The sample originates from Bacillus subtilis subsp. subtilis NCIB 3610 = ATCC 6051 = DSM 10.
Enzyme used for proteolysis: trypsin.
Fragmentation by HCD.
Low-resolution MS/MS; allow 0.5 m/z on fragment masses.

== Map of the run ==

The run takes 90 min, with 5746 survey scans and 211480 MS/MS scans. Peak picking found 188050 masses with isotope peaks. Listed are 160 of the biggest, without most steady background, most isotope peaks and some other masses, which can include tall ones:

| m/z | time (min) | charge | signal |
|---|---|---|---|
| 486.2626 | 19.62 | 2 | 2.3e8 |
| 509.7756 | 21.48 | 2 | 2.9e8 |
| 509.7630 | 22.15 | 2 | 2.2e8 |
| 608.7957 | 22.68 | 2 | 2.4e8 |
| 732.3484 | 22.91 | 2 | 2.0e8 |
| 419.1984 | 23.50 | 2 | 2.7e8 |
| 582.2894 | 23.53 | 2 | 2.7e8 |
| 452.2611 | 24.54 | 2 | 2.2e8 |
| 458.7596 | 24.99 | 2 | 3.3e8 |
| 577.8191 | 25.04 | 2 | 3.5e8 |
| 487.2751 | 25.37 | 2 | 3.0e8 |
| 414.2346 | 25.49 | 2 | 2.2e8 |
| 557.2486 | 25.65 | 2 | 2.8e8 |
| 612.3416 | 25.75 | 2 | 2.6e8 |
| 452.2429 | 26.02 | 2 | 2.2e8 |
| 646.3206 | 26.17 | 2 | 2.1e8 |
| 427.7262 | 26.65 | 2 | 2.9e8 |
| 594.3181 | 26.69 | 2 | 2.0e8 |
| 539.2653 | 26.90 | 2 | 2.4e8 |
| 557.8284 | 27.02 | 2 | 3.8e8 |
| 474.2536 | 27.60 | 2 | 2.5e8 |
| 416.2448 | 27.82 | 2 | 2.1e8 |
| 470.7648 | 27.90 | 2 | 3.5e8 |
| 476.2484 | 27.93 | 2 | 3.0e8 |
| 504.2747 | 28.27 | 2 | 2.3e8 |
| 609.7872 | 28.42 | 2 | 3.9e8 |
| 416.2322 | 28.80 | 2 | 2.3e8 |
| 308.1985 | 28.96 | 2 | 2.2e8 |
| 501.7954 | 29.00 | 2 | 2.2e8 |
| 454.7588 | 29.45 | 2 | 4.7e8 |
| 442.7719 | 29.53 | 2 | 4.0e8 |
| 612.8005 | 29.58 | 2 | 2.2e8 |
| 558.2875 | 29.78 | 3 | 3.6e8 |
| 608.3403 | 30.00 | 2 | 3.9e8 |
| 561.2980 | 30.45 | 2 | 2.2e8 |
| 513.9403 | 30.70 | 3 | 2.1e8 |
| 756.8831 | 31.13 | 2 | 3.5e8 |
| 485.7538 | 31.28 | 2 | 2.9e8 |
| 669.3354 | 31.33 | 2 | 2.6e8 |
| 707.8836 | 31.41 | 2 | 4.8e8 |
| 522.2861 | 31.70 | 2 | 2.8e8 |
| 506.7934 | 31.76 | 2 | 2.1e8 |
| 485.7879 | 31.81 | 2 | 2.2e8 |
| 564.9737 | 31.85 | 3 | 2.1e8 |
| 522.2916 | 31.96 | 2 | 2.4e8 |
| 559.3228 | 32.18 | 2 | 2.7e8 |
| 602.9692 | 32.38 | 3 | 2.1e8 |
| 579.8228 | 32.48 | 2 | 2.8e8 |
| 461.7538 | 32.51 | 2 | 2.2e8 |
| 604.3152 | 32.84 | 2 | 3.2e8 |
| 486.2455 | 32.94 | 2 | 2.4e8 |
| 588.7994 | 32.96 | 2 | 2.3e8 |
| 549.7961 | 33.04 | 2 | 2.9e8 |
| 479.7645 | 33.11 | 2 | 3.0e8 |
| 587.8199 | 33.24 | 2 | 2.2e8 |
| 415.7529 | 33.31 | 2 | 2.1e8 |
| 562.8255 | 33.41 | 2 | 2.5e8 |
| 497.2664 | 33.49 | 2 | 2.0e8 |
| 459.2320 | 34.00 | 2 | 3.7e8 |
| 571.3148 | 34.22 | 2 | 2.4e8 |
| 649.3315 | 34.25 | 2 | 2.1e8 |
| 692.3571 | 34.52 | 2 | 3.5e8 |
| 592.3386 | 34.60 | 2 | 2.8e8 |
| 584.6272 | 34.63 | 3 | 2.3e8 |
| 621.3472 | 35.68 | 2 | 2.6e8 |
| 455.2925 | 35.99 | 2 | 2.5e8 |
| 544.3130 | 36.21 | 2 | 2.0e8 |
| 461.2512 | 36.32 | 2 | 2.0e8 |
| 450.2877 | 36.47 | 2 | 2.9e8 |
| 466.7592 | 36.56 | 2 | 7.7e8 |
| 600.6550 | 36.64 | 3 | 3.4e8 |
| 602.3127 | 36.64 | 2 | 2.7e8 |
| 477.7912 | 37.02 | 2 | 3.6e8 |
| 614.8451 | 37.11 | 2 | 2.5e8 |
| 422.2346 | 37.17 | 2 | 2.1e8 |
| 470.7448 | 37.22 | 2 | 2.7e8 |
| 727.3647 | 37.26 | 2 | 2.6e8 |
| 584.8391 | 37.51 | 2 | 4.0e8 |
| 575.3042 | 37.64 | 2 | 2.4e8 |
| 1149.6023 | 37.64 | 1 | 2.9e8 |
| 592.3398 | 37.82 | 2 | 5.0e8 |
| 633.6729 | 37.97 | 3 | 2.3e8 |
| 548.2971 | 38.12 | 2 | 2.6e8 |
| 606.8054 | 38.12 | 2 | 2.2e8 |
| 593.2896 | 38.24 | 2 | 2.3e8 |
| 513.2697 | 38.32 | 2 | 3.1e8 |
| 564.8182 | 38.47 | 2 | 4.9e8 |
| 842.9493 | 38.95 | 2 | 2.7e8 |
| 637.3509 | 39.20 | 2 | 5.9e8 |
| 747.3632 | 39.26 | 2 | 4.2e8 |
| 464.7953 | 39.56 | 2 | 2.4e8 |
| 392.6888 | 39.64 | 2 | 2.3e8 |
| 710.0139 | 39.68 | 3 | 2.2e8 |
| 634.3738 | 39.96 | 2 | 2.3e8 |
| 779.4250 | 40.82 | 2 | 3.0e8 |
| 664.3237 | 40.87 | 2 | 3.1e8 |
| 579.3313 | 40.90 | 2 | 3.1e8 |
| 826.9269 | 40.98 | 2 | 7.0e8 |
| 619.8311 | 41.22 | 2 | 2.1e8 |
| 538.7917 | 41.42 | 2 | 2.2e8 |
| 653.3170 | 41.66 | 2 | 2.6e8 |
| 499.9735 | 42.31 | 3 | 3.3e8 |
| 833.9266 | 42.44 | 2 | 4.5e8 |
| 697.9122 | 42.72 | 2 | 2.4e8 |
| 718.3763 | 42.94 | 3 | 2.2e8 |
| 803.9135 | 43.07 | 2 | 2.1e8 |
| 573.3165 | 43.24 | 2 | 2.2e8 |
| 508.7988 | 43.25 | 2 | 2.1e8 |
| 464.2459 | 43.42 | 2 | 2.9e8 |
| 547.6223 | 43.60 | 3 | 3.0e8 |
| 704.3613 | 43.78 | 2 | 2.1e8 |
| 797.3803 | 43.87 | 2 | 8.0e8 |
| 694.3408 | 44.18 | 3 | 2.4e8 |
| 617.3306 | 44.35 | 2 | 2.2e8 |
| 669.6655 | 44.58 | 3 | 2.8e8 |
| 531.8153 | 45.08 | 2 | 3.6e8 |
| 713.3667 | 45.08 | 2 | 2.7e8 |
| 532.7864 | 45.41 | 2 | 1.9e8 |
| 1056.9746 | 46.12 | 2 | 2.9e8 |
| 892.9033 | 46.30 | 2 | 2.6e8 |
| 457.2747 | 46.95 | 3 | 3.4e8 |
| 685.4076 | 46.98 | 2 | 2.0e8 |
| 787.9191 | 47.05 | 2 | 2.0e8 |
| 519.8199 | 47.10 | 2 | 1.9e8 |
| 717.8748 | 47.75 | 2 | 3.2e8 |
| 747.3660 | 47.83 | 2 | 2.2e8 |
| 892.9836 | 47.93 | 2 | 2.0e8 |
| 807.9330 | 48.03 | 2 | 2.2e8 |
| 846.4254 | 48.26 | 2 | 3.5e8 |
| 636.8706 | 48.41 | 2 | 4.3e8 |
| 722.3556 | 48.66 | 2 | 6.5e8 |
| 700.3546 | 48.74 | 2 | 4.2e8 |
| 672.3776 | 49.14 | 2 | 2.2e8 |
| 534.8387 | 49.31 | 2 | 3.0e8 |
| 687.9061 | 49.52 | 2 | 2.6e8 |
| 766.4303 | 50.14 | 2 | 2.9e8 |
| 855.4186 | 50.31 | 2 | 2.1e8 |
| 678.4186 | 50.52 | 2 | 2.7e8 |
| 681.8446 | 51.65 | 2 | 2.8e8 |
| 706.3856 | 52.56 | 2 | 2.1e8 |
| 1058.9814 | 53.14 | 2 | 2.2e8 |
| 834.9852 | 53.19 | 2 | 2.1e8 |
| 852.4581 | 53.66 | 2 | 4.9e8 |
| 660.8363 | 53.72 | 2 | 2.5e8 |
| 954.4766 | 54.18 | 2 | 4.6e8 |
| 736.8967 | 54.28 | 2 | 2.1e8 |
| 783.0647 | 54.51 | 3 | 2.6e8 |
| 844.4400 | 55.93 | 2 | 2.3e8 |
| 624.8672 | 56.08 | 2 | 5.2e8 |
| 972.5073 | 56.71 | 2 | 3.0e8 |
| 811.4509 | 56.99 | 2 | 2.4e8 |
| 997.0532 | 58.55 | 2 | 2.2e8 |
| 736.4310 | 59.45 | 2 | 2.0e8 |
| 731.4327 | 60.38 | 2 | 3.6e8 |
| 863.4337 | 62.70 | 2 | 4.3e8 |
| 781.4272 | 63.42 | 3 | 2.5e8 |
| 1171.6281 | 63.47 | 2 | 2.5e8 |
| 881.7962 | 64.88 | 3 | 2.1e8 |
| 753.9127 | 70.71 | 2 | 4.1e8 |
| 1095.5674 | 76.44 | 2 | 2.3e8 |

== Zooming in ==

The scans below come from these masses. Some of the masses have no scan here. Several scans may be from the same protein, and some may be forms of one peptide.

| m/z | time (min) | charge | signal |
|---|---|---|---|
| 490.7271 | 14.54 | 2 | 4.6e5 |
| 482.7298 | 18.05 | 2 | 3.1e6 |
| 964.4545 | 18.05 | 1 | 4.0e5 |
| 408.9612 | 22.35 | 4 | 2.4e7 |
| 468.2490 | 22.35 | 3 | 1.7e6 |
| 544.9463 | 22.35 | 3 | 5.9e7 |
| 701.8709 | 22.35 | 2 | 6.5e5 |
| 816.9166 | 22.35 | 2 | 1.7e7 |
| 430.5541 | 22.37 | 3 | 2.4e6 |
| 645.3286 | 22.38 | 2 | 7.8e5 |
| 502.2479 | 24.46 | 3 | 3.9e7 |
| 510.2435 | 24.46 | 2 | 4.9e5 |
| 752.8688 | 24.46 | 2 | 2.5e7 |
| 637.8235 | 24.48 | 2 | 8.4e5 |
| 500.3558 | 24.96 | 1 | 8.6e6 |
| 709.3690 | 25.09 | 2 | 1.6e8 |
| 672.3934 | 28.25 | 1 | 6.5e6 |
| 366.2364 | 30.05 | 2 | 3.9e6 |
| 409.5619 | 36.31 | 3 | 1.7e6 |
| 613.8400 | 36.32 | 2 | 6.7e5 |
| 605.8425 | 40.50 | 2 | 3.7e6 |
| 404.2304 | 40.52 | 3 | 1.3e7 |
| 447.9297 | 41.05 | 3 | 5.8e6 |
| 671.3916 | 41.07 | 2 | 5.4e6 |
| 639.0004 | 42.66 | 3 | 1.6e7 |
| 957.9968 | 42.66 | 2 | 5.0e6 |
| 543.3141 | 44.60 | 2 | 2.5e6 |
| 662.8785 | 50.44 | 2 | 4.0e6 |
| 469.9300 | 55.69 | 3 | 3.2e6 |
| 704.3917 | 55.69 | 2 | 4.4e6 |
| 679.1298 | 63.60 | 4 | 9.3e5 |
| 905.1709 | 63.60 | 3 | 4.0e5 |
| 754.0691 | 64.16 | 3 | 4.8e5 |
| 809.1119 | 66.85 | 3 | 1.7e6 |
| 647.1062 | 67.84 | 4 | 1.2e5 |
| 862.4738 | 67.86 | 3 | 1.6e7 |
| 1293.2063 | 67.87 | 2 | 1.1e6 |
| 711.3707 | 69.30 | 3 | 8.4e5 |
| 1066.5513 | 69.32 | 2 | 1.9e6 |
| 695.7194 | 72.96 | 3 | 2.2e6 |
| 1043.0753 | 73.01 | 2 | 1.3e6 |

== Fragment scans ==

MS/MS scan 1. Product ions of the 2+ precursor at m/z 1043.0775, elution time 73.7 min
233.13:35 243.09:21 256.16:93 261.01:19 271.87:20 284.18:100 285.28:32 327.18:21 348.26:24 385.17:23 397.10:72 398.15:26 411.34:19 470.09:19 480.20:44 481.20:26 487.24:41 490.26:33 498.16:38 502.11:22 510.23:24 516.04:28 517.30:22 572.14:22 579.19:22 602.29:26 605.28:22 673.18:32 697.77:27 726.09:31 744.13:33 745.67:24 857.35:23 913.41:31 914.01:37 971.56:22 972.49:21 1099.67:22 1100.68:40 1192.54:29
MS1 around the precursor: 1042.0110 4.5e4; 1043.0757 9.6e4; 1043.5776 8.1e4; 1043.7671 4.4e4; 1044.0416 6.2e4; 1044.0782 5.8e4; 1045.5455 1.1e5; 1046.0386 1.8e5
Candidate peptides:
- LFPWLTVEQNIAADLNLK: 90%
Protein: Aliphatic sulfonates import ATP-binding protein SsuB (ssuB, P97027)
Peak annotations:
y4	487.24
y5	602.29
y6	673.18
y7	744.13
y9	971.56
y10	1099.67
y16++	913.41
b2	261.01
y4-NH3	470.09
a2	233.13
a4	516.04
b2-H2O or y2-NH3	243.09
y8 or b7	857.35

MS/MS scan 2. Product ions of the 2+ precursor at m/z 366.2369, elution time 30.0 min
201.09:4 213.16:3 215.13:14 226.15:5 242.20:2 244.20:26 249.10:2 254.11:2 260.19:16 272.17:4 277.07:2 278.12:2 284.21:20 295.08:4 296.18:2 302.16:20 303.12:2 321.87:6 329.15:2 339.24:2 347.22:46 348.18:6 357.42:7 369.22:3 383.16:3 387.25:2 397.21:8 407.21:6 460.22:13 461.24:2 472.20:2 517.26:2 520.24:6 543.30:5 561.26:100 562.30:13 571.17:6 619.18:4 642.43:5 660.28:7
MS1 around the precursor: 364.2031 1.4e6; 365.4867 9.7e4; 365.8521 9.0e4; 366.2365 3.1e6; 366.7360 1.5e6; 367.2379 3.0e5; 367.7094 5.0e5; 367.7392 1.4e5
Candidate peptides:
- AVTISIK: 99%
Protein: Aliphatic sulfonates import ATP-binding protein SsuB (ssuB, P97027)
Peak annotations:
y2	260.19
y3	347.22
y4	460.22
y5	561.26
y6	660.28
b3	272.17
b5	472.20
y2-H2O	242.20
y5-H2O	543.30
y6-H2O	642.43
b3-H2O	254.11
a3	244.20
y4 iso1	461.24
y5 iso1	562.30

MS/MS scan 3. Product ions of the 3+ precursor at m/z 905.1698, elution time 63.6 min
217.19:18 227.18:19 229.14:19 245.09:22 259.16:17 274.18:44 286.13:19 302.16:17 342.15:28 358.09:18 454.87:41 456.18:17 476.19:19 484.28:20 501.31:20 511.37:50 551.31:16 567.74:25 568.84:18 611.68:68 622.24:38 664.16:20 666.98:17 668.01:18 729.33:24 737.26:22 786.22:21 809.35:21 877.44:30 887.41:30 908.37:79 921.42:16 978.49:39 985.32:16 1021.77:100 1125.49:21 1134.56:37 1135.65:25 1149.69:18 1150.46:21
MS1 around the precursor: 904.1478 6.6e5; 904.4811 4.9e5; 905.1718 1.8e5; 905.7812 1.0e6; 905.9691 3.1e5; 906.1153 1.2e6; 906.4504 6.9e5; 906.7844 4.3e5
Candidate peptides:
- ALLREPEVLLLDEPFGALDAFTRK: 99%
Protein: Aliphatic sulfonates import ATP-binding protein SsuB (ssuB, P97027)
Peak annotations:
y4	551.31
y5	622.24
y6	737.26
y8	921.42
y9	978.49
y10	1125.49
y11++	611.68
b7	809.35
b8	908.37
b8++	454.87
b9++	511.37
b10	1134.56
b10++	567.74
y2-NH3	286.13
b10 iso1	1135.65

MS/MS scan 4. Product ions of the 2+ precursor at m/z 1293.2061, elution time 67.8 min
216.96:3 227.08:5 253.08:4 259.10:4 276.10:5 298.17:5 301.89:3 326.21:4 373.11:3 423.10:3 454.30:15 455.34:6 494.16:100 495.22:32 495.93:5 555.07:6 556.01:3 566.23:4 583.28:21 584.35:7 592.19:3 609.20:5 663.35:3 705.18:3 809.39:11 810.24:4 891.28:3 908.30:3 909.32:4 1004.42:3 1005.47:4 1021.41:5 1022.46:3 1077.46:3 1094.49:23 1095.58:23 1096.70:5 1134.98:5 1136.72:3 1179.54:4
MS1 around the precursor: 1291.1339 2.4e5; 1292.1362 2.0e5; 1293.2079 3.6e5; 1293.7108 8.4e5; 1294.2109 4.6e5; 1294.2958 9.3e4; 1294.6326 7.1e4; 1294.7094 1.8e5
Against scan 3, this peptide measures about 128.09 Da lighter. Shared peaks include scan 3's b7. Shifted by that mass: scan 3's y4 to 423.10 (y3 here), y5 to 494.16 (y4 here), y6 to 609.20 (y5 here).
Candidate peptides:
- ALLREPEVLLLDEPFGALDAFTR: 99%
Protein: Aliphatic sulfonates import ATP-binding protein SsuB (ssuB, P97027)
Peak annotations:
y2	276.10
y3	423.10
y4	494.16
y5	609.20
y10	1094.49
b3	298.17
b4	454.30
b5	583.28
b7	809.39
b9	1021.41
y2-NH3	259.10
y5-NH3	592.19
y10-NH3	1077.46
b5-NH3	566.23
b6-NH3	663.35
b8-NH3	891.28
b9-NH3	1004.42
b4 iso1	455.34
y4 iso1	495.22
b5 iso1	584.35
b7 iso1	810.24
b9 iso1	1022.46

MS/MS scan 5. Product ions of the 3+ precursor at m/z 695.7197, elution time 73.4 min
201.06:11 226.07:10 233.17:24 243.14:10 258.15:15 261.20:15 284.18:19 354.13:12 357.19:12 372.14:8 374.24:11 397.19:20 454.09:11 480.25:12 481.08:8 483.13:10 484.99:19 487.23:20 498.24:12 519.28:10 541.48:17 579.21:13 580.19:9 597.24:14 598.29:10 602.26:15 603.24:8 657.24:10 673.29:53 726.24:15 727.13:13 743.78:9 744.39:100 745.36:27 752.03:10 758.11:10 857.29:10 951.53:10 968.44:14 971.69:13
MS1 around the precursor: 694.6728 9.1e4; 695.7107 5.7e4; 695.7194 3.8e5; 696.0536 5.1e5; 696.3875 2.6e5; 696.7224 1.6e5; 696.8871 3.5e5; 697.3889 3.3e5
The same neutral mass as scan 1, in a different charge state and at about the same time. The peaks in common include scan 1's b2, y4, y5, y6, y7 and y9.
Candidate peptides:
- LFPWLTVEQNIAADLNLK: 99%
Protein: Aliphatic sulfonates import ATP-binding protein SsuB (ssuB, P97027)
Peak annotations:
y3	374.24
y4	487.23
y5	602.26
y6	673.29
y7	744.39
y9	971.69
b2	261.20
b5	657.24
y3-NH3	357.19
b8-H2O	968.44
a2	233.17
b2-H2O or y2-NH3	243.14
y8 or b7	857.29
y7 iso1	745.36

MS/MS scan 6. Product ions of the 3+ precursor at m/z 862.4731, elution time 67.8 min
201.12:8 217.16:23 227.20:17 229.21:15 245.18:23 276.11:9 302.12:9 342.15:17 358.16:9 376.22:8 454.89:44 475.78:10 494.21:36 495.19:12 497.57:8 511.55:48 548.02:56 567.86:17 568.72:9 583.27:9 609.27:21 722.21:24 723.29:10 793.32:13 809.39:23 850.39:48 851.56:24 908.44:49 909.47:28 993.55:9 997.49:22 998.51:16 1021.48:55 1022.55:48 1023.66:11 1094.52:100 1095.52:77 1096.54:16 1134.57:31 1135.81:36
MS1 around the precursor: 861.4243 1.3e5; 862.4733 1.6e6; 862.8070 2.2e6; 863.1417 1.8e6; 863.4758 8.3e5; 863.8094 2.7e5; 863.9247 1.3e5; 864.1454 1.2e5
Same neutral mass as scan 4, in a different charge state and at about the same time. The peaks in common include scan 4's b5, b7, b9, y2, y4, y5 and y10.
Candidate peptides:
- ALLREPEVLLLDEPFGALDAFTR: 99%
Protein: Aliphatic sulfonates import ATP-binding protein SsuB (ssuB, P97027)
Peak annotations:
y2	276.11
y4	494.21
y5	609.27
y6	722.21
y7	793.32
y8	850.39
y9	997.49
y10	1094.52
y10++	548.02
b5	583.27
b7	809.39
b8	908.44
b8++	454.89
b9	1021.48
b9++	511.55
b10	1134.57
b10++	567.86
y4 iso1	495.19
y6 iso1	723.29
y8 iso1	851.56
b8 iso1	909.47
y9 iso1	998.51
y10 iso1	1095.52

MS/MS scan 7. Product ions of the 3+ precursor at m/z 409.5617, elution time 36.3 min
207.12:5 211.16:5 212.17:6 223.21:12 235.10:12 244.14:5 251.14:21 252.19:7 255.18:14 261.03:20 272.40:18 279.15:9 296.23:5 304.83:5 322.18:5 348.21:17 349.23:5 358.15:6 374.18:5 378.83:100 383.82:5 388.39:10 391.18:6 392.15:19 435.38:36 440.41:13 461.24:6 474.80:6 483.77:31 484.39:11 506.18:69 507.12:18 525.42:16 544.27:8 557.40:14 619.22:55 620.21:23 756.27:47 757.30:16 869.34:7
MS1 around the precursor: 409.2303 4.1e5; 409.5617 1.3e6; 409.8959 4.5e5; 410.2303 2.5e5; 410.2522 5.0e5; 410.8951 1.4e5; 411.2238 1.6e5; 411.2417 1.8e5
Candidate peptides:
- LM[Oxidation]PIHLAYPR: 99%
Protein: Aliphatic sulfonates import ATP-binding protein SsuB (ssuB, P97027)
Peak annotations:
y4	506.18
y5	619.22
y6	756.27
y6++	378.83
y7	869.34
y8++	483.77
y9++	557.40
b2	261.03
b3	358.15
b5++	304.83
y2-NH3	255.18
y7++ or y3	435.38
y4 iso1	507.12
y5 iso1	620.21
y6 iso1	757.30

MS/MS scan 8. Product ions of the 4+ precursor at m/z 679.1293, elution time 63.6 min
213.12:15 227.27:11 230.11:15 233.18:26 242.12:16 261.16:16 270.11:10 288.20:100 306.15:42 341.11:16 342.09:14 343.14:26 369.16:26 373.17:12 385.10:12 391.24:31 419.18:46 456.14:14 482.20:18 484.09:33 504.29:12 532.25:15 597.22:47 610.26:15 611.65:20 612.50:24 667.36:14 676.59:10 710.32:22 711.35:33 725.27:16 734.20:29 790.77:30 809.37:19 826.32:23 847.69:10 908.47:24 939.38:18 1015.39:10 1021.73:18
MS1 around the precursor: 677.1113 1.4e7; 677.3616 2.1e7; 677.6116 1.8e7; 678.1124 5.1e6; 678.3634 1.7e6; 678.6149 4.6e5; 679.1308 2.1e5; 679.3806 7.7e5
Relative to scan 6, the neutral mass is about 128.09 Da heavier. The peaks in common include that scan's b7, b8 and b9.
Candidate peptides:
- ALLREPEVLLLDEPFGALDAFTRK: 90%
Protein: Aliphatic sulfonates import ATP-binding protein SsuB (ssuB, P97027)
Peak annotations:
y6++	369.16
y12++	676.59
y13++	734.20
y14++	790.77
y19+++	711.35
b7	809.37
b8	908.47
b9	1021.73
a3	270.11

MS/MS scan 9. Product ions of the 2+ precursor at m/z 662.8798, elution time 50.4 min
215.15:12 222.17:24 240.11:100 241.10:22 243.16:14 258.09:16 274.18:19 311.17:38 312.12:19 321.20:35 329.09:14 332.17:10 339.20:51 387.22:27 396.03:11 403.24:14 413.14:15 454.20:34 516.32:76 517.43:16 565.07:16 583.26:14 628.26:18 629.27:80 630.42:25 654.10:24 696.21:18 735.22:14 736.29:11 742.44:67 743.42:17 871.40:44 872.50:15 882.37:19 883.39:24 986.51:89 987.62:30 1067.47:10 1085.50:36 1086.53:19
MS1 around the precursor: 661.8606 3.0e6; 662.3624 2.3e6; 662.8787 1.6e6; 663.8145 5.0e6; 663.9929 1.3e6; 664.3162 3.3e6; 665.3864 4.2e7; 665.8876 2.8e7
Candidate peptides:
- [Gln->pyro-Glu]-QKVDELIEIVR: 99%
Protein: Aliphatic sulfonates import ATP-binding protein SsuB (ssuB, P97027)
Peak annotations:
y2	274.18
y3	387.22
y4	516.32
y5	629.27
y6	742.44
y7	871.40
y8	986.51
y9	1085.50
b2	240.11
b3	339.20
b4	454.20
b5	583.26
b6	696.21
y9-H2O	1067.47
b2-H2O	222.17
b3-H2O	321.20
a3	311.17
p-H2O++	654.10
y4 iso1	517.43
y5 iso1	630.42
y6 iso1	743.42
y7 iso1	872.50
y8 iso1	987.62
y9 iso1	1086.53

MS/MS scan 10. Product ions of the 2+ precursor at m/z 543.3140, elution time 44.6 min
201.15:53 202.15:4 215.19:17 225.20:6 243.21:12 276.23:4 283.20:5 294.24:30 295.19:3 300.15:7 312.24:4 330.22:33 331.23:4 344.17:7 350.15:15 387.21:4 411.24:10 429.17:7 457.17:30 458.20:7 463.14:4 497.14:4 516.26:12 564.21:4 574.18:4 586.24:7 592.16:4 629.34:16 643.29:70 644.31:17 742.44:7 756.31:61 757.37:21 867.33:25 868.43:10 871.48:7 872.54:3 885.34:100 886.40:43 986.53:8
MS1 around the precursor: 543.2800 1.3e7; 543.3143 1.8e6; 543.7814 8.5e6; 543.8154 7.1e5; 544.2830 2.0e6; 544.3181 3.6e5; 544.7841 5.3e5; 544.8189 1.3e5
Compared with scan 9, the neutral mass is about 239.13 Da lighter. The peaks in common include that scan's y3, y4, y5, y6, y7 and y8. Moved by the same mass: that scan's b4 to 215.19 (b2 here), b5 to 344.17 (b3 here), b6 to 457.17 (b4 here).
Candidate peptides:
- VDELIEIVR: 90%
Protein: Aliphatic sulfonates import ATP-binding protein SsuB (ssuB, P97027)
Peak annotations:
y3	387.21
y4	516.26
y5	629.34
y6	742.44
y7	871.48
y8	986.53
b2	215.19
b3	344.17
b4	457.17
a4	429.17
b4 iso1	458.20
y7 iso1	872.54

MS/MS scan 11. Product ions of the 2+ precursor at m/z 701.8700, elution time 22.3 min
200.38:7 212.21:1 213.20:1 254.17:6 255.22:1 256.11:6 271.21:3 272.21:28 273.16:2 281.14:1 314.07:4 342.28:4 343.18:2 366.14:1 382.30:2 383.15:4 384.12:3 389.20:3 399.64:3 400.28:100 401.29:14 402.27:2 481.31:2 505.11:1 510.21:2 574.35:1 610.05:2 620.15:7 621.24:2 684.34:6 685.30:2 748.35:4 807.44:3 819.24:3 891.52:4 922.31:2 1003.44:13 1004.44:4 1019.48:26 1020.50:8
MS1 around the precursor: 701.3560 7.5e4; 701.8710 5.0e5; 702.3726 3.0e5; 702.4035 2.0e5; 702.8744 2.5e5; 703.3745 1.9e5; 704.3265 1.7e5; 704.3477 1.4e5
Candidate peptides:
- LAAKPDEYDPRK: 99%
Protein: Probable fructose-bisphosphate aldolase (fbaA, P13243)
Peak annotations:
y3	400.28
y6	807.44
y8	1019.48
y8++	510.21
b3	256.11
b5	481.31
b9	1003.44
y3-NH3	383.15
y3 iso1	401.29
b9 iso1	1004.44
y8 iso1	1020.50

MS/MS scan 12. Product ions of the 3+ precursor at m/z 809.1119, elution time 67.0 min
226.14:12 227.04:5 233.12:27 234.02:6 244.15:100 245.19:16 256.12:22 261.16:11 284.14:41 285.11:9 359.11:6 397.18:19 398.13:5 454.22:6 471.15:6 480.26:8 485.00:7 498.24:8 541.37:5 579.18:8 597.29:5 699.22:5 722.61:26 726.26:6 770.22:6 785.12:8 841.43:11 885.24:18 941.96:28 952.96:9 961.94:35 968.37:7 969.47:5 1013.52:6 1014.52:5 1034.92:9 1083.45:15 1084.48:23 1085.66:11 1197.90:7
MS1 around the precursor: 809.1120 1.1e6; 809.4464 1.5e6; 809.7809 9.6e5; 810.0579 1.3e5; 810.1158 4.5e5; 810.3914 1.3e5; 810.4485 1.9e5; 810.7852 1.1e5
Against scan 1, this peptide measures about 340.17 Da heavier. Recurring here: scan 1's b2. Shifted by that mass, divided by the ion's charge: scan 1's y6 to 1013.52 (y9 here), y7 to 1084.48 (y10 here), y16++ to 1083.45 (y19++ here).
Candidate peptides:
- LFPWLTVEQNIAADLNLKDPK: 99%
Protein: Aliphatic sulfonates import ATP-binding protein SsuB (ssuB, P97027)
Peak annotations:
y2	244.15
y3	359.11
y9	1013.52
y10	1084.48
y11	1197.90
y14++	785.12
y16++	885.24
y17++	941.96
y18++	1034.92
y19++	1083.45
y19+++	722.61
b2	261.16
y2-H2O	226.14
b8-H2O	968.37
a2	233.12
b8-H2O iso1	969.47
y9 iso1	1014.52
y10 iso1	1085.66

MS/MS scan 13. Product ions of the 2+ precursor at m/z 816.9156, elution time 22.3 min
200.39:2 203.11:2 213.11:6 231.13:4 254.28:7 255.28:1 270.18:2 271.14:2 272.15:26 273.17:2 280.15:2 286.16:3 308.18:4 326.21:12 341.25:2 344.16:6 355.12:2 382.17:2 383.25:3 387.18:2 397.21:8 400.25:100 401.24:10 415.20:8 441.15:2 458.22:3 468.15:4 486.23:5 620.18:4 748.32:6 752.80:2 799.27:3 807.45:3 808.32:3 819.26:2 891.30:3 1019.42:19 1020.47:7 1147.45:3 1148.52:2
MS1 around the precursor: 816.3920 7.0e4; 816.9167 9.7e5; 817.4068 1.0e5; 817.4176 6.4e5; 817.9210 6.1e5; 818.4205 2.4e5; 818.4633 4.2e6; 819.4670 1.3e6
Compared with scan 11, the neutral mass is about 230.09 Da heavier. The two peak together, so the shorter may have broken off the longer in the ion source. The peaks in common include scan 11's y3, y6 and y8. Shifted by that mass: scan 11's b3 to 486.23 (b5 here).
Candidate peptides:
- ETLAAKPDEYDPRK: 99%
Protein: Probable fructose-bisphosphate aldolase (fbaA, P13243)
Peak annotations:
y3	400.25
y6	807.45
y8	1019.42
y9	1147.45
b2	231.13
b3	344.16
b4	415.20
b5	486.23
y2-NH3	286.16
y3-NH3	383.25
b2-H2O	213.11
b3-H2O	326.21
b4-H2O	397.21
b5-H2O	468.15
a2	203.11
a4	387.18
a5	458.22
y3 iso1	401.24
y8 iso1	1020.47
y9 iso1	1148.52

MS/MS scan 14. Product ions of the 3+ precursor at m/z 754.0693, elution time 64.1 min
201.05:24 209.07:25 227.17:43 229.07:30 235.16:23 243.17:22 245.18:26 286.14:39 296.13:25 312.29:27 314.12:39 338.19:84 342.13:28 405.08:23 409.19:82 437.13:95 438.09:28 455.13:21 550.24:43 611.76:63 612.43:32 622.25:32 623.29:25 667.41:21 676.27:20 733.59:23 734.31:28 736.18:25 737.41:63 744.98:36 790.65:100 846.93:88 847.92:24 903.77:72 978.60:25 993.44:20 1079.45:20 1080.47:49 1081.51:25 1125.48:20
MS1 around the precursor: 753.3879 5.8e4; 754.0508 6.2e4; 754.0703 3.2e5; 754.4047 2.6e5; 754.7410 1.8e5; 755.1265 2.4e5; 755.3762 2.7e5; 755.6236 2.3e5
Relative to scan 3, the neutral mass is about 453.30 Da lighter. The peaks in common include scan 3's y5, y6, y9, y10 and y11++. Shifted by that mass: scan 3's b8 to 455.13 (b4 here).
Candidate peptides:
- EPEVLLLDEPFGALDAFTRK: 99%
Protein: Aliphatic sulfonates import ATP-binding protein SsuB (ssuB, P97027)
Peak annotations:
y5	622.25
y6	737.41
y9	978.60
y10	1125.48
y11++	611.76
y12++	676.27
y13++	734.31
y14++	790.65
y15++	846.93
y16++	903.77
b2	227.17
b4	455.13
y12-H2O++	667.41
b2-H2O	209.07
b3-H2O	338.19
b5-H2O	550.24

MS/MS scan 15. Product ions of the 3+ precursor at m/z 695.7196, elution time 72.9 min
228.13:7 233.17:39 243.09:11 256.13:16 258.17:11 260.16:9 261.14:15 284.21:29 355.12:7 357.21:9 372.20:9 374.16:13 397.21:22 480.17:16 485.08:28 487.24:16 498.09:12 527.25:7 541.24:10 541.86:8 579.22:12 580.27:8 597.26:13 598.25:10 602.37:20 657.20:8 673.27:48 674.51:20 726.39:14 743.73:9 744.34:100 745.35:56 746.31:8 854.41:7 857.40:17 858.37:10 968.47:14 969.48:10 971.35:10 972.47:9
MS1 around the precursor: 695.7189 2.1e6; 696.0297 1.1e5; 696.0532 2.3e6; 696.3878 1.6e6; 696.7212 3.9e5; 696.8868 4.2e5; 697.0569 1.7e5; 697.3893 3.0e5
Same precursor as scan 5. The peaks in common include that scan's b2, b5, y3, y4, y5, y6, y7 and y9.
Candidate peptides:
- LFPWLTVEQNIAADLNLK: 99%
Protein: Aliphatic sulfonates import ATP-binding protein SsuB (ssuB, P97027)
Peak annotations:
y2	260.16
y3	374.16
y4	487.24
y5	602.37
y6	673.27
y7	744.34
y9	971.35
b2	261.14
b5	657.20
y7-H2O	726.39
y10-H2O++	541.24
b4-NH3	527.25
b8-H2O	968.47
a2	233.17
b2-H2O or y2-NH3	243.09
y8 or b7	857.40
y7 iso1	745.35
b8-H2O iso1	969.48

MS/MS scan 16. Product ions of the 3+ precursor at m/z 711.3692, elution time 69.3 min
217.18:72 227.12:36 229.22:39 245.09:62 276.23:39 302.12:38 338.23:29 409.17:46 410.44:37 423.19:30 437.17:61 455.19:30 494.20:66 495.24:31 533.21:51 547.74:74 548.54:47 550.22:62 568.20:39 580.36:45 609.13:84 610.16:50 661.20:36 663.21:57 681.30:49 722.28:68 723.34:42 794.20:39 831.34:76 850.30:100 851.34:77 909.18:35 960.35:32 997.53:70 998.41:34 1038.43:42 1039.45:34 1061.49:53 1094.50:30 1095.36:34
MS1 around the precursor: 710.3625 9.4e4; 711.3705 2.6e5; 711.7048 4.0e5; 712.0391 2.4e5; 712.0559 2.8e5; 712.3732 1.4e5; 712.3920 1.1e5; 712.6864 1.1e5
Against scan 14, the neutral mass is about 128.10 Da lighter. Shared peaks include scan 14's b2 and b4. Shifted by that mass, divided by the ion's charge: that scan's y5 to 494.20 (y4 here), y6 to 609.13 (y5 here), y9 to 850.30 (y8 here), y10 to 997.53 (y9 here), y11++ to 547.74 (y10++ here).
Candidate peptides:
- EPEVLLLDEPFGALDAFTR: 99%
Protein: Aliphatic sulfonates import ATP-binding protein SsuB (ssuB, P97027)
Peak annotations:
y3	423.19
y4	494.20
y5	609.13
y6	722.28
y8	850.30
y9	997.53
y10	1094.50
y10++	547.74
b2	227.12
b4	455.19
b6	681.30
b9	1038.43
b5-H2O	550.22
b5 or b10++	568.20
y9 iso1	998.41
b9 iso1	1039.45

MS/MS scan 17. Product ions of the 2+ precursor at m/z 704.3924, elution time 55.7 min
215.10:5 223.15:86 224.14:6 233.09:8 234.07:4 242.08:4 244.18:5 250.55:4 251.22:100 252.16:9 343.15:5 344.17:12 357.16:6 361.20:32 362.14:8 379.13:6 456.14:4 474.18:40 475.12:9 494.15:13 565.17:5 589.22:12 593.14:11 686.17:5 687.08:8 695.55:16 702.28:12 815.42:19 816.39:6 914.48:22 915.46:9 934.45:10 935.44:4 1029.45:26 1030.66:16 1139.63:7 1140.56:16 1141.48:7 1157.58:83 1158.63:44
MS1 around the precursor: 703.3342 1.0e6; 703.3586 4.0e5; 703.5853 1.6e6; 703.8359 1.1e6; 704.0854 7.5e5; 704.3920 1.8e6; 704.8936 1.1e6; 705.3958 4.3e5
Candidate peptides:
- HLQDVLLDIWR: 99%
Protein: Aliphatic sulfonates import ATP-binding protein SsuB (ssuB, P97027)
Peak annotations:
y2	361.20
y3	474.18
y4	589.22
y5	702.28
y6	815.42
y7	914.48
y8	1029.45
y9	1157.58
b2	251.22
b3	379.13
b4	494.15
b5	593.14
b8	934.45
y2-H2O	343.15
y2-NH3	344.17
y3-H2O	456.14
y9-H2O	1139.63
y9-NH3	1140.56
b2-H2O	233.09
a2	223.15
a5	565.17
p-H2O++	695.55
y3 iso1	475.12
y6 iso1	816.39
y7 iso1	915.46
b8 iso1	935.44
y9-NH3 iso1	1141.48
y9 iso1	1158.63

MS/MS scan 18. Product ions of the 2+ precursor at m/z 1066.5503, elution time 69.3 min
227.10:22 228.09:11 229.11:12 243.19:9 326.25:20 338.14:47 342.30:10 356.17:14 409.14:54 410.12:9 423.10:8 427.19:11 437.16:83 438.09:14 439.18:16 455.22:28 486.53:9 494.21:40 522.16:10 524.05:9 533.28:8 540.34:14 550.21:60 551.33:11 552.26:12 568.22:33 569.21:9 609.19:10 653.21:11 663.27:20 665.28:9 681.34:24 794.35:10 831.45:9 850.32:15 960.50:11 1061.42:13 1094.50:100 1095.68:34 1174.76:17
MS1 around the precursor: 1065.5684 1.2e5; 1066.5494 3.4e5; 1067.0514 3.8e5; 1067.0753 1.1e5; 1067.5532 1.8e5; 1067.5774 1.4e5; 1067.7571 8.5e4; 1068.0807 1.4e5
Same neutral mass as scan 16, at another charge and at about the same time. Shared peaks include that scan's b2, b4, b6, y3, y4, y5, y8 and y10.
Candidate peptides:
- EPEVLLLDEPFGALDAFTR: 99%
Protein: Aliphatic sulfonates import ATP-binding protein SsuB (ssuB, P97027)
Peak annotations:
y3	423.10
y4	494.21
y5	609.19
y8	850.32
y10	1094.50
b2	227.10
b3	356.17
b4	455.22
b5	568.22
b6	681.34
b7	794.35
b3-H2O	338.14
b4-H2O	437.16
b5-H2O	550.21
b6-H2O	663.27
a4	427.19
a5	540.34
b4-H2O iso1	438.09
b5-H2O iso1	551.33
b5 iso1	569.21
y10 iso1	1095.68

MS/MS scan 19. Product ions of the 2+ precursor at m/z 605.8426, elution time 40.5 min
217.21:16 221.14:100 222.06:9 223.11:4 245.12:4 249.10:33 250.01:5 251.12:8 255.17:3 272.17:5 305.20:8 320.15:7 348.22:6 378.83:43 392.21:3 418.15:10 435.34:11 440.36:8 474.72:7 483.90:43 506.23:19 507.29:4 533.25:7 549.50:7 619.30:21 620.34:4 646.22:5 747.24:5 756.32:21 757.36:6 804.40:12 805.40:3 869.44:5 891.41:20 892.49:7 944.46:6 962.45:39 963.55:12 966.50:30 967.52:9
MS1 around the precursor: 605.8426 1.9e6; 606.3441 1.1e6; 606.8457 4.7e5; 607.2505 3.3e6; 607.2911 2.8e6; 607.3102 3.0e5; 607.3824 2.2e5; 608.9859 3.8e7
Compared with scan 7, this peptide measures about 15.99 Da lighter. Recurring here: that scan's y4, y5, y6, y6++, y7 and y8++. Moved by the same mass, divided by the ion's charge: scan 7's b2 to 245.12, y9++ to 549.50.
Candidate peptides:
- LMPIHLAYPR: 99%
Protein: Aliphatic sulfonates import ATP-binding protein SsuB (ssuB, P97027)
Peak annotations:
y2	272.17
y4	506.23
y5	619.30
y6	756.32
y6++	378.83
y7	869.44
y8	966.50
y8++	483.90
y9++	549.50
b2	245.12
y2-NH3	255.17
y3-NH3	418.15
a2	217.21
y7++ or y3	435.34
y4 iso1	507.29
y5 iso1	620.34
y6 iso1	757.36
y8 iso1	967.52

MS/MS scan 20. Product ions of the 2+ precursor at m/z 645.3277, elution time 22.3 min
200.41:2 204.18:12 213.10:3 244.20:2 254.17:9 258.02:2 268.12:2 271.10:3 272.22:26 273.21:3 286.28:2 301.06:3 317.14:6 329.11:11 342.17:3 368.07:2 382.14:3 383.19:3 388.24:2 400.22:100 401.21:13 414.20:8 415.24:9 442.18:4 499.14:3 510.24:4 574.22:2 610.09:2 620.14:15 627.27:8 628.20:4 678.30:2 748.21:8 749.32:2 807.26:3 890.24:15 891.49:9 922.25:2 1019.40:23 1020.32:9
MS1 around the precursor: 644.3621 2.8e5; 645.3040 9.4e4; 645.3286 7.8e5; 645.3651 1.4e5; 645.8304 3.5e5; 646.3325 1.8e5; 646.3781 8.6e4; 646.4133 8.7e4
Against scan 11, this peptide measures about 113.08 Da lighter. The two peak together, so the shorter may have broken off the longer in the ion source. Shared peaks include scan 11's y3, y6, y8 and y8++. Shifted by that mass: scan 11's b5 to 368.07 (b4 here), b9 to 890.24 (b8 here).
Candidate peptides:
- AAKPDEYDPRK: 99%
Protein: Probable fructose-bisphosphate aldolase (fbaA, P13243)
Peak annotations:
y3	400.22
y5	678.30
y6	807.26
y8	1019.40
y8++	510.24
y9++	574.22
b3	271.10
b4	368.07
b7++	388.24
b8	890.24
y3-H2O	382.14
y3-NH3	383.19
b3-NH3	254.17
y3 iso1	401.21
y8 iso1	1020.32

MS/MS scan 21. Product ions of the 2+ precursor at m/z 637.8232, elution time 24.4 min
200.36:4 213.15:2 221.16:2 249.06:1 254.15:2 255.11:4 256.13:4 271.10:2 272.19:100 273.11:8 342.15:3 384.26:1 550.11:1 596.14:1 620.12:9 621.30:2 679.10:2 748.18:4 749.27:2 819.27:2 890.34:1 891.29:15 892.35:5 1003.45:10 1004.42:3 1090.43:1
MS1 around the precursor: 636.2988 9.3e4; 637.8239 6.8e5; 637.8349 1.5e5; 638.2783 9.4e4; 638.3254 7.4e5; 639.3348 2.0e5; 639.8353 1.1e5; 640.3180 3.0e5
Compared with scan 11, the neutral mass is about 128.09 Da lighter. The peaks in common include that scan's b3 and b9. Shifted by that mass: scan 11's y3 to 272.19 (y2 here), y8 to 891.29 (y7 here).
Candidate peptides:
- LAAKPDEYDPR: 99%
Protein: Probable fructose-bisphosphate aldolase (fbaA, P13243)
Peak annotations:
y2	272.19
y4	550.11
y7	891.29
b3	256.13
b4	384.26
b9	1003.45
y2-H2O	254.15
y2-NH3	255.11
y7 iso1	892.35
b9 iso1	1004.42

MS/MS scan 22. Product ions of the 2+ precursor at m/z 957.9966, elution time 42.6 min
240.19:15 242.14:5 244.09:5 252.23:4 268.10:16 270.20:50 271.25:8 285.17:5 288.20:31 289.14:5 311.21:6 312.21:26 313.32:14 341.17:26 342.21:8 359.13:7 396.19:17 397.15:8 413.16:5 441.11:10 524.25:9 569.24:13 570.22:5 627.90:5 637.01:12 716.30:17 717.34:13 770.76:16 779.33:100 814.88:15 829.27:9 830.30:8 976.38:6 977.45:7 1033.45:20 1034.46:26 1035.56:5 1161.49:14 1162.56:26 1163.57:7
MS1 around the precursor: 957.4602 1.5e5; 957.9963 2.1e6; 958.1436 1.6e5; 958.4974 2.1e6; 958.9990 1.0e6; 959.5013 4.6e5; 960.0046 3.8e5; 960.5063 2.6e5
Candidate peptides:
- SVTAPGIQQGFIFQEHR: 99%
Protein: Aliphatic sulfonates import ATP-binding protein SsuB (ssuB, P97027)
Peak annotations:
y2	312.21
y3	441.11
y4	569.24
y5	716.30
y6	829.27
y7	976.38
y8	1033.45
y9	1161.49
y13++	779.33
y14++	814.88
b3	288.20
b4	359.13
b3-H2O	270.20
b4-H2O	341.17
y4 iso1	570.22

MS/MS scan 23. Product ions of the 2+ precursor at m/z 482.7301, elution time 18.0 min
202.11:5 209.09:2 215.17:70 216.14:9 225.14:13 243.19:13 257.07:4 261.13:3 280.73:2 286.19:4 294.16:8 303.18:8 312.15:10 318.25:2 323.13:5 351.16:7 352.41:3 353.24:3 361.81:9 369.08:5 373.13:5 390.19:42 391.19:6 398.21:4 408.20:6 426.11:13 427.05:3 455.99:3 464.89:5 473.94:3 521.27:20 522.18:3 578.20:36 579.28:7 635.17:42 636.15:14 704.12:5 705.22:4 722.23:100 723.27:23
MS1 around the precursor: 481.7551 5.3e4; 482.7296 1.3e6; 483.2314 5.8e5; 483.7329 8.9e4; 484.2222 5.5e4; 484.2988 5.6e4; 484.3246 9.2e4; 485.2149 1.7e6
Candidate peptides:
- ELSGGMSQR: 99%
Protein: Aliphatic sulfonates import ATP-binding protein SsuB (ssuB, P97027)
Peak annotations:
y2	303.18
y3	390.19
y4	521.27
y4++	261.13
y5	578.20
y6	635.17
y7	722.23
y7++	361.81
b2	243.19
y2-NH3	286.19
y3-NH3	373.13
b2-H2O	225.14
b3-H2O	312.15
b4-H2O	369.08
b5-H2O	426.11
a2	215.17
y3 iso1	391.19
b5-H2O iso1	427.05
y4 iso1	522.18
y5 iso1	579.28
y6 iso1	636.15
y7 iso1	723.27

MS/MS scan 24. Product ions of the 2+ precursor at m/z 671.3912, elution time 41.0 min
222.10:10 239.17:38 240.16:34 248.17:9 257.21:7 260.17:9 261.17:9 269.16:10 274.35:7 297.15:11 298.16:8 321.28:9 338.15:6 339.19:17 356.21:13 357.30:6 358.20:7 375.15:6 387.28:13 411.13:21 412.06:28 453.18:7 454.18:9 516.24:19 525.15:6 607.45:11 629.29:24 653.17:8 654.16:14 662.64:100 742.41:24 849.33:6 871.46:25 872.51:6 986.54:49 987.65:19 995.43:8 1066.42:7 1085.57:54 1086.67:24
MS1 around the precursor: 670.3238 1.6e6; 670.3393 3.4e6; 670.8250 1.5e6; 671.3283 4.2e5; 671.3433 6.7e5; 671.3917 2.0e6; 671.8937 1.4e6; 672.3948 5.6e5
Compared with scan 9, the neutral mass is about 17.02 Da heavier. The peaks in common include that scan's y3, y4, y5, y6, y7, y8 and y9. Shifted by that mass: that scan's b3 to 356.21.
Candidate peptides:
- QKVDELIEIVR: 99%
Protein: Aliphatic sulfonates import ATP-binding protein SsuB (ssuB, P97027)
Peak annotations:
y3	387.28
y4	516.24
y5	629.29
y6	742.41
y7	871.46
y8	986.54
y9	1085.57
y10++	607.45
b3	356.21
b2-H2O	239.17
b3-H2O	338.15
b3-NH3	339.19
b4-H2O	453.18
b4-NH3	454.18
p-H2O++	662.64
y7 iso1	872.51
y8 iso1	987.65
y9 iso1	1086.67

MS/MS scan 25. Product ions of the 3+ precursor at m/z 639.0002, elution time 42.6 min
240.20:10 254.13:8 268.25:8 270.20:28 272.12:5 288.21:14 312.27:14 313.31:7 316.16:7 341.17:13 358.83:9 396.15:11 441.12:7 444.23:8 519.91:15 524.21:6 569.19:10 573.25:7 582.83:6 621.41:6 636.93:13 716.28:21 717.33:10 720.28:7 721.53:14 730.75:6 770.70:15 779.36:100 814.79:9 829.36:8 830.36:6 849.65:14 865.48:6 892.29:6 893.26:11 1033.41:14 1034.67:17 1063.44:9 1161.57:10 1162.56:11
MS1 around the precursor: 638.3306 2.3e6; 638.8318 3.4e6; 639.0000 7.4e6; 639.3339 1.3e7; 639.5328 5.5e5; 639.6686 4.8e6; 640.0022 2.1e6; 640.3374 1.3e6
Same neutral mass as scan 22, in a different charge state and at about the same time. Shared peaks include scan 22's y3, y4, y5, y6, y8, y9, y13++ and y14++.
Candidate peptides:
- SVTAPGIQQGFIFQEHR: 99%
Protein: Aliphatic sulfonates import ATP-binding protein SsuB (ssuB, P97027)
Peak annotations:
y2	312.27
y3	441.12
y4	569.19
y5	716.28
y5++	358.83
y6	829.36
y8	1033.41
y9	1161.57
y13++	779.36
y13+++	519.91
y14++	814.79
b3	288.21
y12-H2O++	721.53
b4-H2O	341.17
y5 iso1	717.33

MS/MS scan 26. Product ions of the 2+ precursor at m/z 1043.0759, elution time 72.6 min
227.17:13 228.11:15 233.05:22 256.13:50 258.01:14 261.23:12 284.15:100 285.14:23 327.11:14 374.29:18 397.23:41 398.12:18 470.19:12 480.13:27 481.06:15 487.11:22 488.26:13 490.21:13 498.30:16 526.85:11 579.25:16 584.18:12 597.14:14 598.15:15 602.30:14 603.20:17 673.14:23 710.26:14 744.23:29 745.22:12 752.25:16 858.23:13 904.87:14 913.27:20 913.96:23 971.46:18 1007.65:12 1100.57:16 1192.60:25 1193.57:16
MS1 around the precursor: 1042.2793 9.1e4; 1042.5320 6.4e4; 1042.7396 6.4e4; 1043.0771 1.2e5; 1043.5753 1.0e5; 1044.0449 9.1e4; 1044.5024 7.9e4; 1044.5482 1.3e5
Same neutral mass as scan 5, at another charge. Shared peaks include that scan's b2, y3, y4, y5, y6, y7 and y9.
Candidate peptides:
- LFPWLTVEQNIAADLNLK: 90%
Protein: Aliphatic sulfonates import ATP-binding protein SsuB (ssuB, P97027)
Peak annotations:
y3	374.29
y4	487.11
y5	602.30
y6	673.14
y7	744.23
y9	971.46
b2	261.23
y4-NH3	470.19
y5-H2O	584.18
a2	233.05
y7 iso1	745.22

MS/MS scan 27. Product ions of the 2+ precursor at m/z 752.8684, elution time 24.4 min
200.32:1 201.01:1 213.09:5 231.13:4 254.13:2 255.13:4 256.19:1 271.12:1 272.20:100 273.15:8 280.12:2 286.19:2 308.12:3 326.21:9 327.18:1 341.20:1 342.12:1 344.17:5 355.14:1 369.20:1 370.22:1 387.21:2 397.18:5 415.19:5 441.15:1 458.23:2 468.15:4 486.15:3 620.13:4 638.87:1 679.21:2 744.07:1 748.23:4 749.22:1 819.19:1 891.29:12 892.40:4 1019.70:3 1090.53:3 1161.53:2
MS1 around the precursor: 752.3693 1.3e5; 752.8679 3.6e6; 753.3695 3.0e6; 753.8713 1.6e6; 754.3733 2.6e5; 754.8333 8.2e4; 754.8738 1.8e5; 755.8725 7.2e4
Relative to scan 13, this peptide measures about 128.09 Da lighter. Shared peaks include that scan's b2, b3, b4 and b5. Shifted by that mass: that scan's y3 to 272.20 (y2 here), y6 to 679.21 (y5 here), y8 to 891.29 (y7 here).
Candidate peptides:
- ETLAAKPDEYDPR: 99%
Protein: Probable fructose-bisphosphate aldolase (fbaA, P13243)
Peak annotations:
y2	272.20
y5	679.21
y7	891.29
b2	231.13
b3	344.17
b4	415.19
b5	486.15
y2-H2O	254.13
y2-NH3	255.13
b2-H2O	213.09
b3-H2O	326.21
b4-H2O	397.18
b5-H2O	468.15
y7 iso1	892.40

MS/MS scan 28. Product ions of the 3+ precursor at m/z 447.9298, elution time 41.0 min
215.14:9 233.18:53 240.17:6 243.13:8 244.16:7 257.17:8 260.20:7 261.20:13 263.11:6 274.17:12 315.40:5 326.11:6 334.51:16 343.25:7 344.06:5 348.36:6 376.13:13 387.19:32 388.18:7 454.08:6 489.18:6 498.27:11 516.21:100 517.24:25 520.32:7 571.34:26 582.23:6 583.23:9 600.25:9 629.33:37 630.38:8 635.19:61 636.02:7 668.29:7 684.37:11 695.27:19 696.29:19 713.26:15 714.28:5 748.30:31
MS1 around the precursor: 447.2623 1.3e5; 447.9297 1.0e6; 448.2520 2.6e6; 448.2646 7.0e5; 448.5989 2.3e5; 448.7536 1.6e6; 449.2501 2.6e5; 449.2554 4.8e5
Same neutral mass as scan 24, in a different charge state and at about the same time. Recurring here: scan 24's y3, y4 and y5.
Candidate peptides:
- QKVDELIEIVR: 99%
Protein: Aliphatic sulfonates import ATP-binding protein SsuB (ssuB, P97027)
Peak annotations:
y2	274.17
y3	387.19
y4	516.21
y5	629.33
y5++	315.40
b2	257.17
b5	600.25
b6	713.26
y4-H2O	498.27
b2-NH3	240.17
b4-NH3	454.08
b5-H2O	582.23
b5-NH3	583.23
y3 iso1	388.18
y4 iso1	517.24
y5 iso1	630.38
b6 iso1	714.28

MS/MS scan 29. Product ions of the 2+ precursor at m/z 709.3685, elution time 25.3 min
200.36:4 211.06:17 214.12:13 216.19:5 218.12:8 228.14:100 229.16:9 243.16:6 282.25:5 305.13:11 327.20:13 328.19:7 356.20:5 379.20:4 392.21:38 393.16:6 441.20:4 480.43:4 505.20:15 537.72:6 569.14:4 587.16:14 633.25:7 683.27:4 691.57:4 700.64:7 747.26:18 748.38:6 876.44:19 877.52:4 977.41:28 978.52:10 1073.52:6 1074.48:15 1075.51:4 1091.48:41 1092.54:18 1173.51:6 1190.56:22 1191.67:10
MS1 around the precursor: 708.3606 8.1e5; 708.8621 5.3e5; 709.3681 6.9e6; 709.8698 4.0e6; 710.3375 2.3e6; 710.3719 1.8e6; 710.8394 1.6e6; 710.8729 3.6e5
Candidate peptides:
- INVNTENQISSAK: 99%
Protein: Probable fructose-bisphosphate aldolase (fbaA, P13243)
Peak annotations:
y2	218.12
y3	305.13
y4	392.21
y5	505.20
y6	633.25
y7	747.26
y8	876.44
y9	977.41
y10	1091.48
y11	1190.56
b2	228.14
b3	327.20
b4	441.20
y10-H2O	1073.52
y10-NH3	1074.48
y11-NH3	1173.51
b2-NH3	211.06
y4 iso1	393.16
y7 iso1	748.38
y8 iso1	877.52
y9 iso1	978.52
y10-NH3 iso1	1075.51
y10 iso1	1092.54
y11 iso1	1191.67

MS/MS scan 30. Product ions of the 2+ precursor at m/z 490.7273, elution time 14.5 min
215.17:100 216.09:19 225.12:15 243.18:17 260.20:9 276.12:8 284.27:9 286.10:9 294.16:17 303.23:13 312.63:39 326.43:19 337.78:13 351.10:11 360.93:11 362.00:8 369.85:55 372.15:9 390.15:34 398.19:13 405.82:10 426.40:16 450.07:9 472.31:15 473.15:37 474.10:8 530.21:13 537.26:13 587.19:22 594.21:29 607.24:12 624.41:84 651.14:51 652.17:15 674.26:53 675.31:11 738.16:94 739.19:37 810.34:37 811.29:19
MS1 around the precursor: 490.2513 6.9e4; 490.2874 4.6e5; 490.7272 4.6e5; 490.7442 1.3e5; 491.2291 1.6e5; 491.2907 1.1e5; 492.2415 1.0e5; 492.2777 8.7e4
Relative to scan 23, the neutral mass is about 15.99 Da heavier. The peaks in common include scan 23's b2, y2 and y3. Shifted by that mass, divided by the ion's charge: that scan's y4 to 537.26, y5 to 594.21, y6 to 651.14, y7 to 738.16, y7++ to 369.85.
Candidate peptides:
- ELSGGM[Oxidation]SQR: 99%
Protein: Aliphatic sulfonates import ATP-binding protein SsuB (ssuB, P97027)
Peak annotations:
y2	303.23
y3	390.15
y4	537.26
y5	594.21
y6	651.14
y7	738.16
y7++	369.85
y8++	426.40
b2	243.18
y2-NH3	286.10
y3-H2O	372.15
b2-H2O	225.12
a2	215.17
y6 iso1	652.17
y7 iso1	739.19

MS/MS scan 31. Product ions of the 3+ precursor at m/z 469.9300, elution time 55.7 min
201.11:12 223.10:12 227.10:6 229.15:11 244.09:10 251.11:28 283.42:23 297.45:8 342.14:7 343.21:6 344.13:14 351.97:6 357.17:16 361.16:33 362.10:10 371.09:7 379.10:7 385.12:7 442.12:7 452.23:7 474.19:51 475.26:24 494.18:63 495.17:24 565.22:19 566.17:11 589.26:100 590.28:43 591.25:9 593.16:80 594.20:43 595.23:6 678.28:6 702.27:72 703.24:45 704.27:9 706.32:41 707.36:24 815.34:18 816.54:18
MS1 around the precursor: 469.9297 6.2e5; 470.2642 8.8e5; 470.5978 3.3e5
Same neutral mass as scan 17, in a different charge state and at about the same time. Recurring here: that scan's b3, b4, b5, y2, y3, y4, y5 and y6.
Candidate peptides:
- HLQDVLLDIWR: 99%
Protein: Aliphatic sulfonates import ATP-binding protein SsuB (ssuB, P97027)
Peak annotations:
y2	361.16
y3	474.19
y4	589.26
y5	702.27
y5++	351.97
y6	815.34
b2	251.11
b3	379.10
b4	494.18
b5	593.16
b5++	297.45
b6	706.32
y2-NH3	344.13
a2	223.10
b4 iso1	495.17
y4 iso1	590.28
b6 iso1	707.36

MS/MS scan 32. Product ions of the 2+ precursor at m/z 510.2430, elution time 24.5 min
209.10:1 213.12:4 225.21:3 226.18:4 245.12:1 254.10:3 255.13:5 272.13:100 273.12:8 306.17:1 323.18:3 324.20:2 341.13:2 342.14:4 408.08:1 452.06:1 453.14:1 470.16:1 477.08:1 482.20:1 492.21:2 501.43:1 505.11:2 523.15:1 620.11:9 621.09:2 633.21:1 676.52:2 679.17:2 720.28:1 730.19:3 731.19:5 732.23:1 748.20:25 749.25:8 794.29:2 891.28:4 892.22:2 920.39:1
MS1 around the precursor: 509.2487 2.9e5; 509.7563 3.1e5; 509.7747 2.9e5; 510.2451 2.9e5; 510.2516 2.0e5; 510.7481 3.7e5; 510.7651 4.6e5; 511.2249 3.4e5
Relative to scan 21, this peptide measures about 255.16 Da lighter. The two peak together, so the shorter may have broken off the longer in the ion source. Shared peaks include that scan's y2 and y7. Shifted by that mass: that scan's b9 to 748.20 (b6 here).
Candidate peptides:
- KPDEYDPR: 99%
Protein: Probable fructose-bisphosphate aldolase (fbaA, P13243)
Peak annotations:
y2	272.13
y7	891.28
b2	226.18
b3	341.13
b6	748.20
y2-H2O	254.10
y2-NH3	255.13
b3-H2O	323.18
b6-H2O	730.19
b6-NH3	731.19
b6-NH3 iso1	732.23
b6 iso1	749.25
y7 iso1	892.22

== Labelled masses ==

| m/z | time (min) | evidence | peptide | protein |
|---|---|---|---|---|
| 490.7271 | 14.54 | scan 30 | ELSGGM[Oxidation]SQR | ssuB |
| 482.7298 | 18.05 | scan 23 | ELSGGMSQR | ssuB |
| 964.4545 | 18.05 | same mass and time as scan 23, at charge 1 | ELSGGMSQR | ssuB |
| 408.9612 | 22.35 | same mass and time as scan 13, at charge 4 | ETLAAKPDEYDPRK | fbaA |
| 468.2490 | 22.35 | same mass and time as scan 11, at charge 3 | LAAKPDEYDPRK | fbaA |
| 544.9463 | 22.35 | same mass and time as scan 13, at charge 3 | ETLAAKPDEYDPRK | fbaA |
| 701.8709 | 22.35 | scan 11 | LAAKPDEYDPRK | fbaA |
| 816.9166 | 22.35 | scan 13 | ETLAAKPDEYDPRK | fbaA |
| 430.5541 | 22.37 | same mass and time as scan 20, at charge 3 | AAKPDEYDPRK | fbaA |
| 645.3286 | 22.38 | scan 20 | AAKPDEYDPRK | fbaA |
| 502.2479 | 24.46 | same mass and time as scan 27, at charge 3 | ETLAAKPDEYDPR | fbaA |
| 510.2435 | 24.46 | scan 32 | KPDEYDPR | fbaA |
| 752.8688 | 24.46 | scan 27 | ETLAAKPDEYDPR | fbaA |
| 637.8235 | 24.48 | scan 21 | LAAKPDEYDPR | fbaA |
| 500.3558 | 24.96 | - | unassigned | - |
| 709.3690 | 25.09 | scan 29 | INVNTENQISSAK | fbaA |
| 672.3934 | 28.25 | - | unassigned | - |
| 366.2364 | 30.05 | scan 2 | AVTISIK | ssuB |
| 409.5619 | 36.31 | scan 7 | LM[Oxidation]PIHLAYPR | ssuB |
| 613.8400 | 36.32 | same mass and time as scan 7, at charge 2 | LM[Oxidation]PIHLAYPR | ssuB |
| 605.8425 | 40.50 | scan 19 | LMPIHLAYPR | ssuB |
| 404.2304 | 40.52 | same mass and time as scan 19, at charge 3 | LMPIHLAYPR | ssuB |
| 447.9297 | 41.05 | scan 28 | QKVDELIEIVR | ssuB |
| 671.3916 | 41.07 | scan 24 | QKVDELIEIVR | ssuB |
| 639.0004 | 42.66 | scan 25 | SVTAPGIQQGFIFQEHR | ssuB |
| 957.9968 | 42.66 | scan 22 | SVTAPGIQQGFIFQEHR | ssuB |
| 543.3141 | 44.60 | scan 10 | VDELIEIVR | ssuB |
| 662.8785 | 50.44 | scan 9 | [Gln->pyro-Glu]-QKVDELIEIVR | ssuB |
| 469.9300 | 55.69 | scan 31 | HLQDVLLDIWR | ssuB |
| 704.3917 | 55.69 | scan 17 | HLQDVLLDIWR | ssuB |
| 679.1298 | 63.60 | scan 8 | ALLREPEVLLLDEPFGALDAFTRK | ssuB |
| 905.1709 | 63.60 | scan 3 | ALLREPEVLLLDEPFGALDAFTRK | ssuB |
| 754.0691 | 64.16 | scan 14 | EPEVLLLDEPFGALDAFTRK | ssuB |
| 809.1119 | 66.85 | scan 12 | LFPWLTVEQNIAADLNLKDPK | ssuB |
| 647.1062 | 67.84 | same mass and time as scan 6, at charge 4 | ALLREPEVLLLDEPFGALDAFTR | ssuB |
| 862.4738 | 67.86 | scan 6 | ALLREPEVLLLDEPFGALDAFTR | ssuB |
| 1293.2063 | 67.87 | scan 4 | ALLREPEVLLLDEPFGALDAFTR | ssuB |
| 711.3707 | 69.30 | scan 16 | EPEVLLLDEPFGALDAFTR | ssuB |
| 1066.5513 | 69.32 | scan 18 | EPEVLLLDEPFGALDAFTR | ssuB |
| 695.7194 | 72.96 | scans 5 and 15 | LFPWLTVEQNIAADLNLK | ssuB |
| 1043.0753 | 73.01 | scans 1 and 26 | LFPWLTVEQNIAADLNLK | ssuB |

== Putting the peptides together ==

- Scans 1, 2, 3, 4, 5, 6, 7, 8, 9, 10, 12, 14, 15, 16, 17, 18, 19, 22, 23, 24, 25, 26, 28, 30 and 31: 13 peptides of Aliphatic sulfonates import ATP-binding protein SsuB (ssuB, P97027). These scans cover residues 2-8, 69-106, 109-119, 130-138, 144-178 and 214-223 of its 255 residues.
- Scans 11, 13, 20, 21, 27, 29 and 32: 7 peptides of Probable fructose-bisphosphate aldolase (fbaA, P13243). These scans cover residues 230-242 and 246-259 of its 285 residues.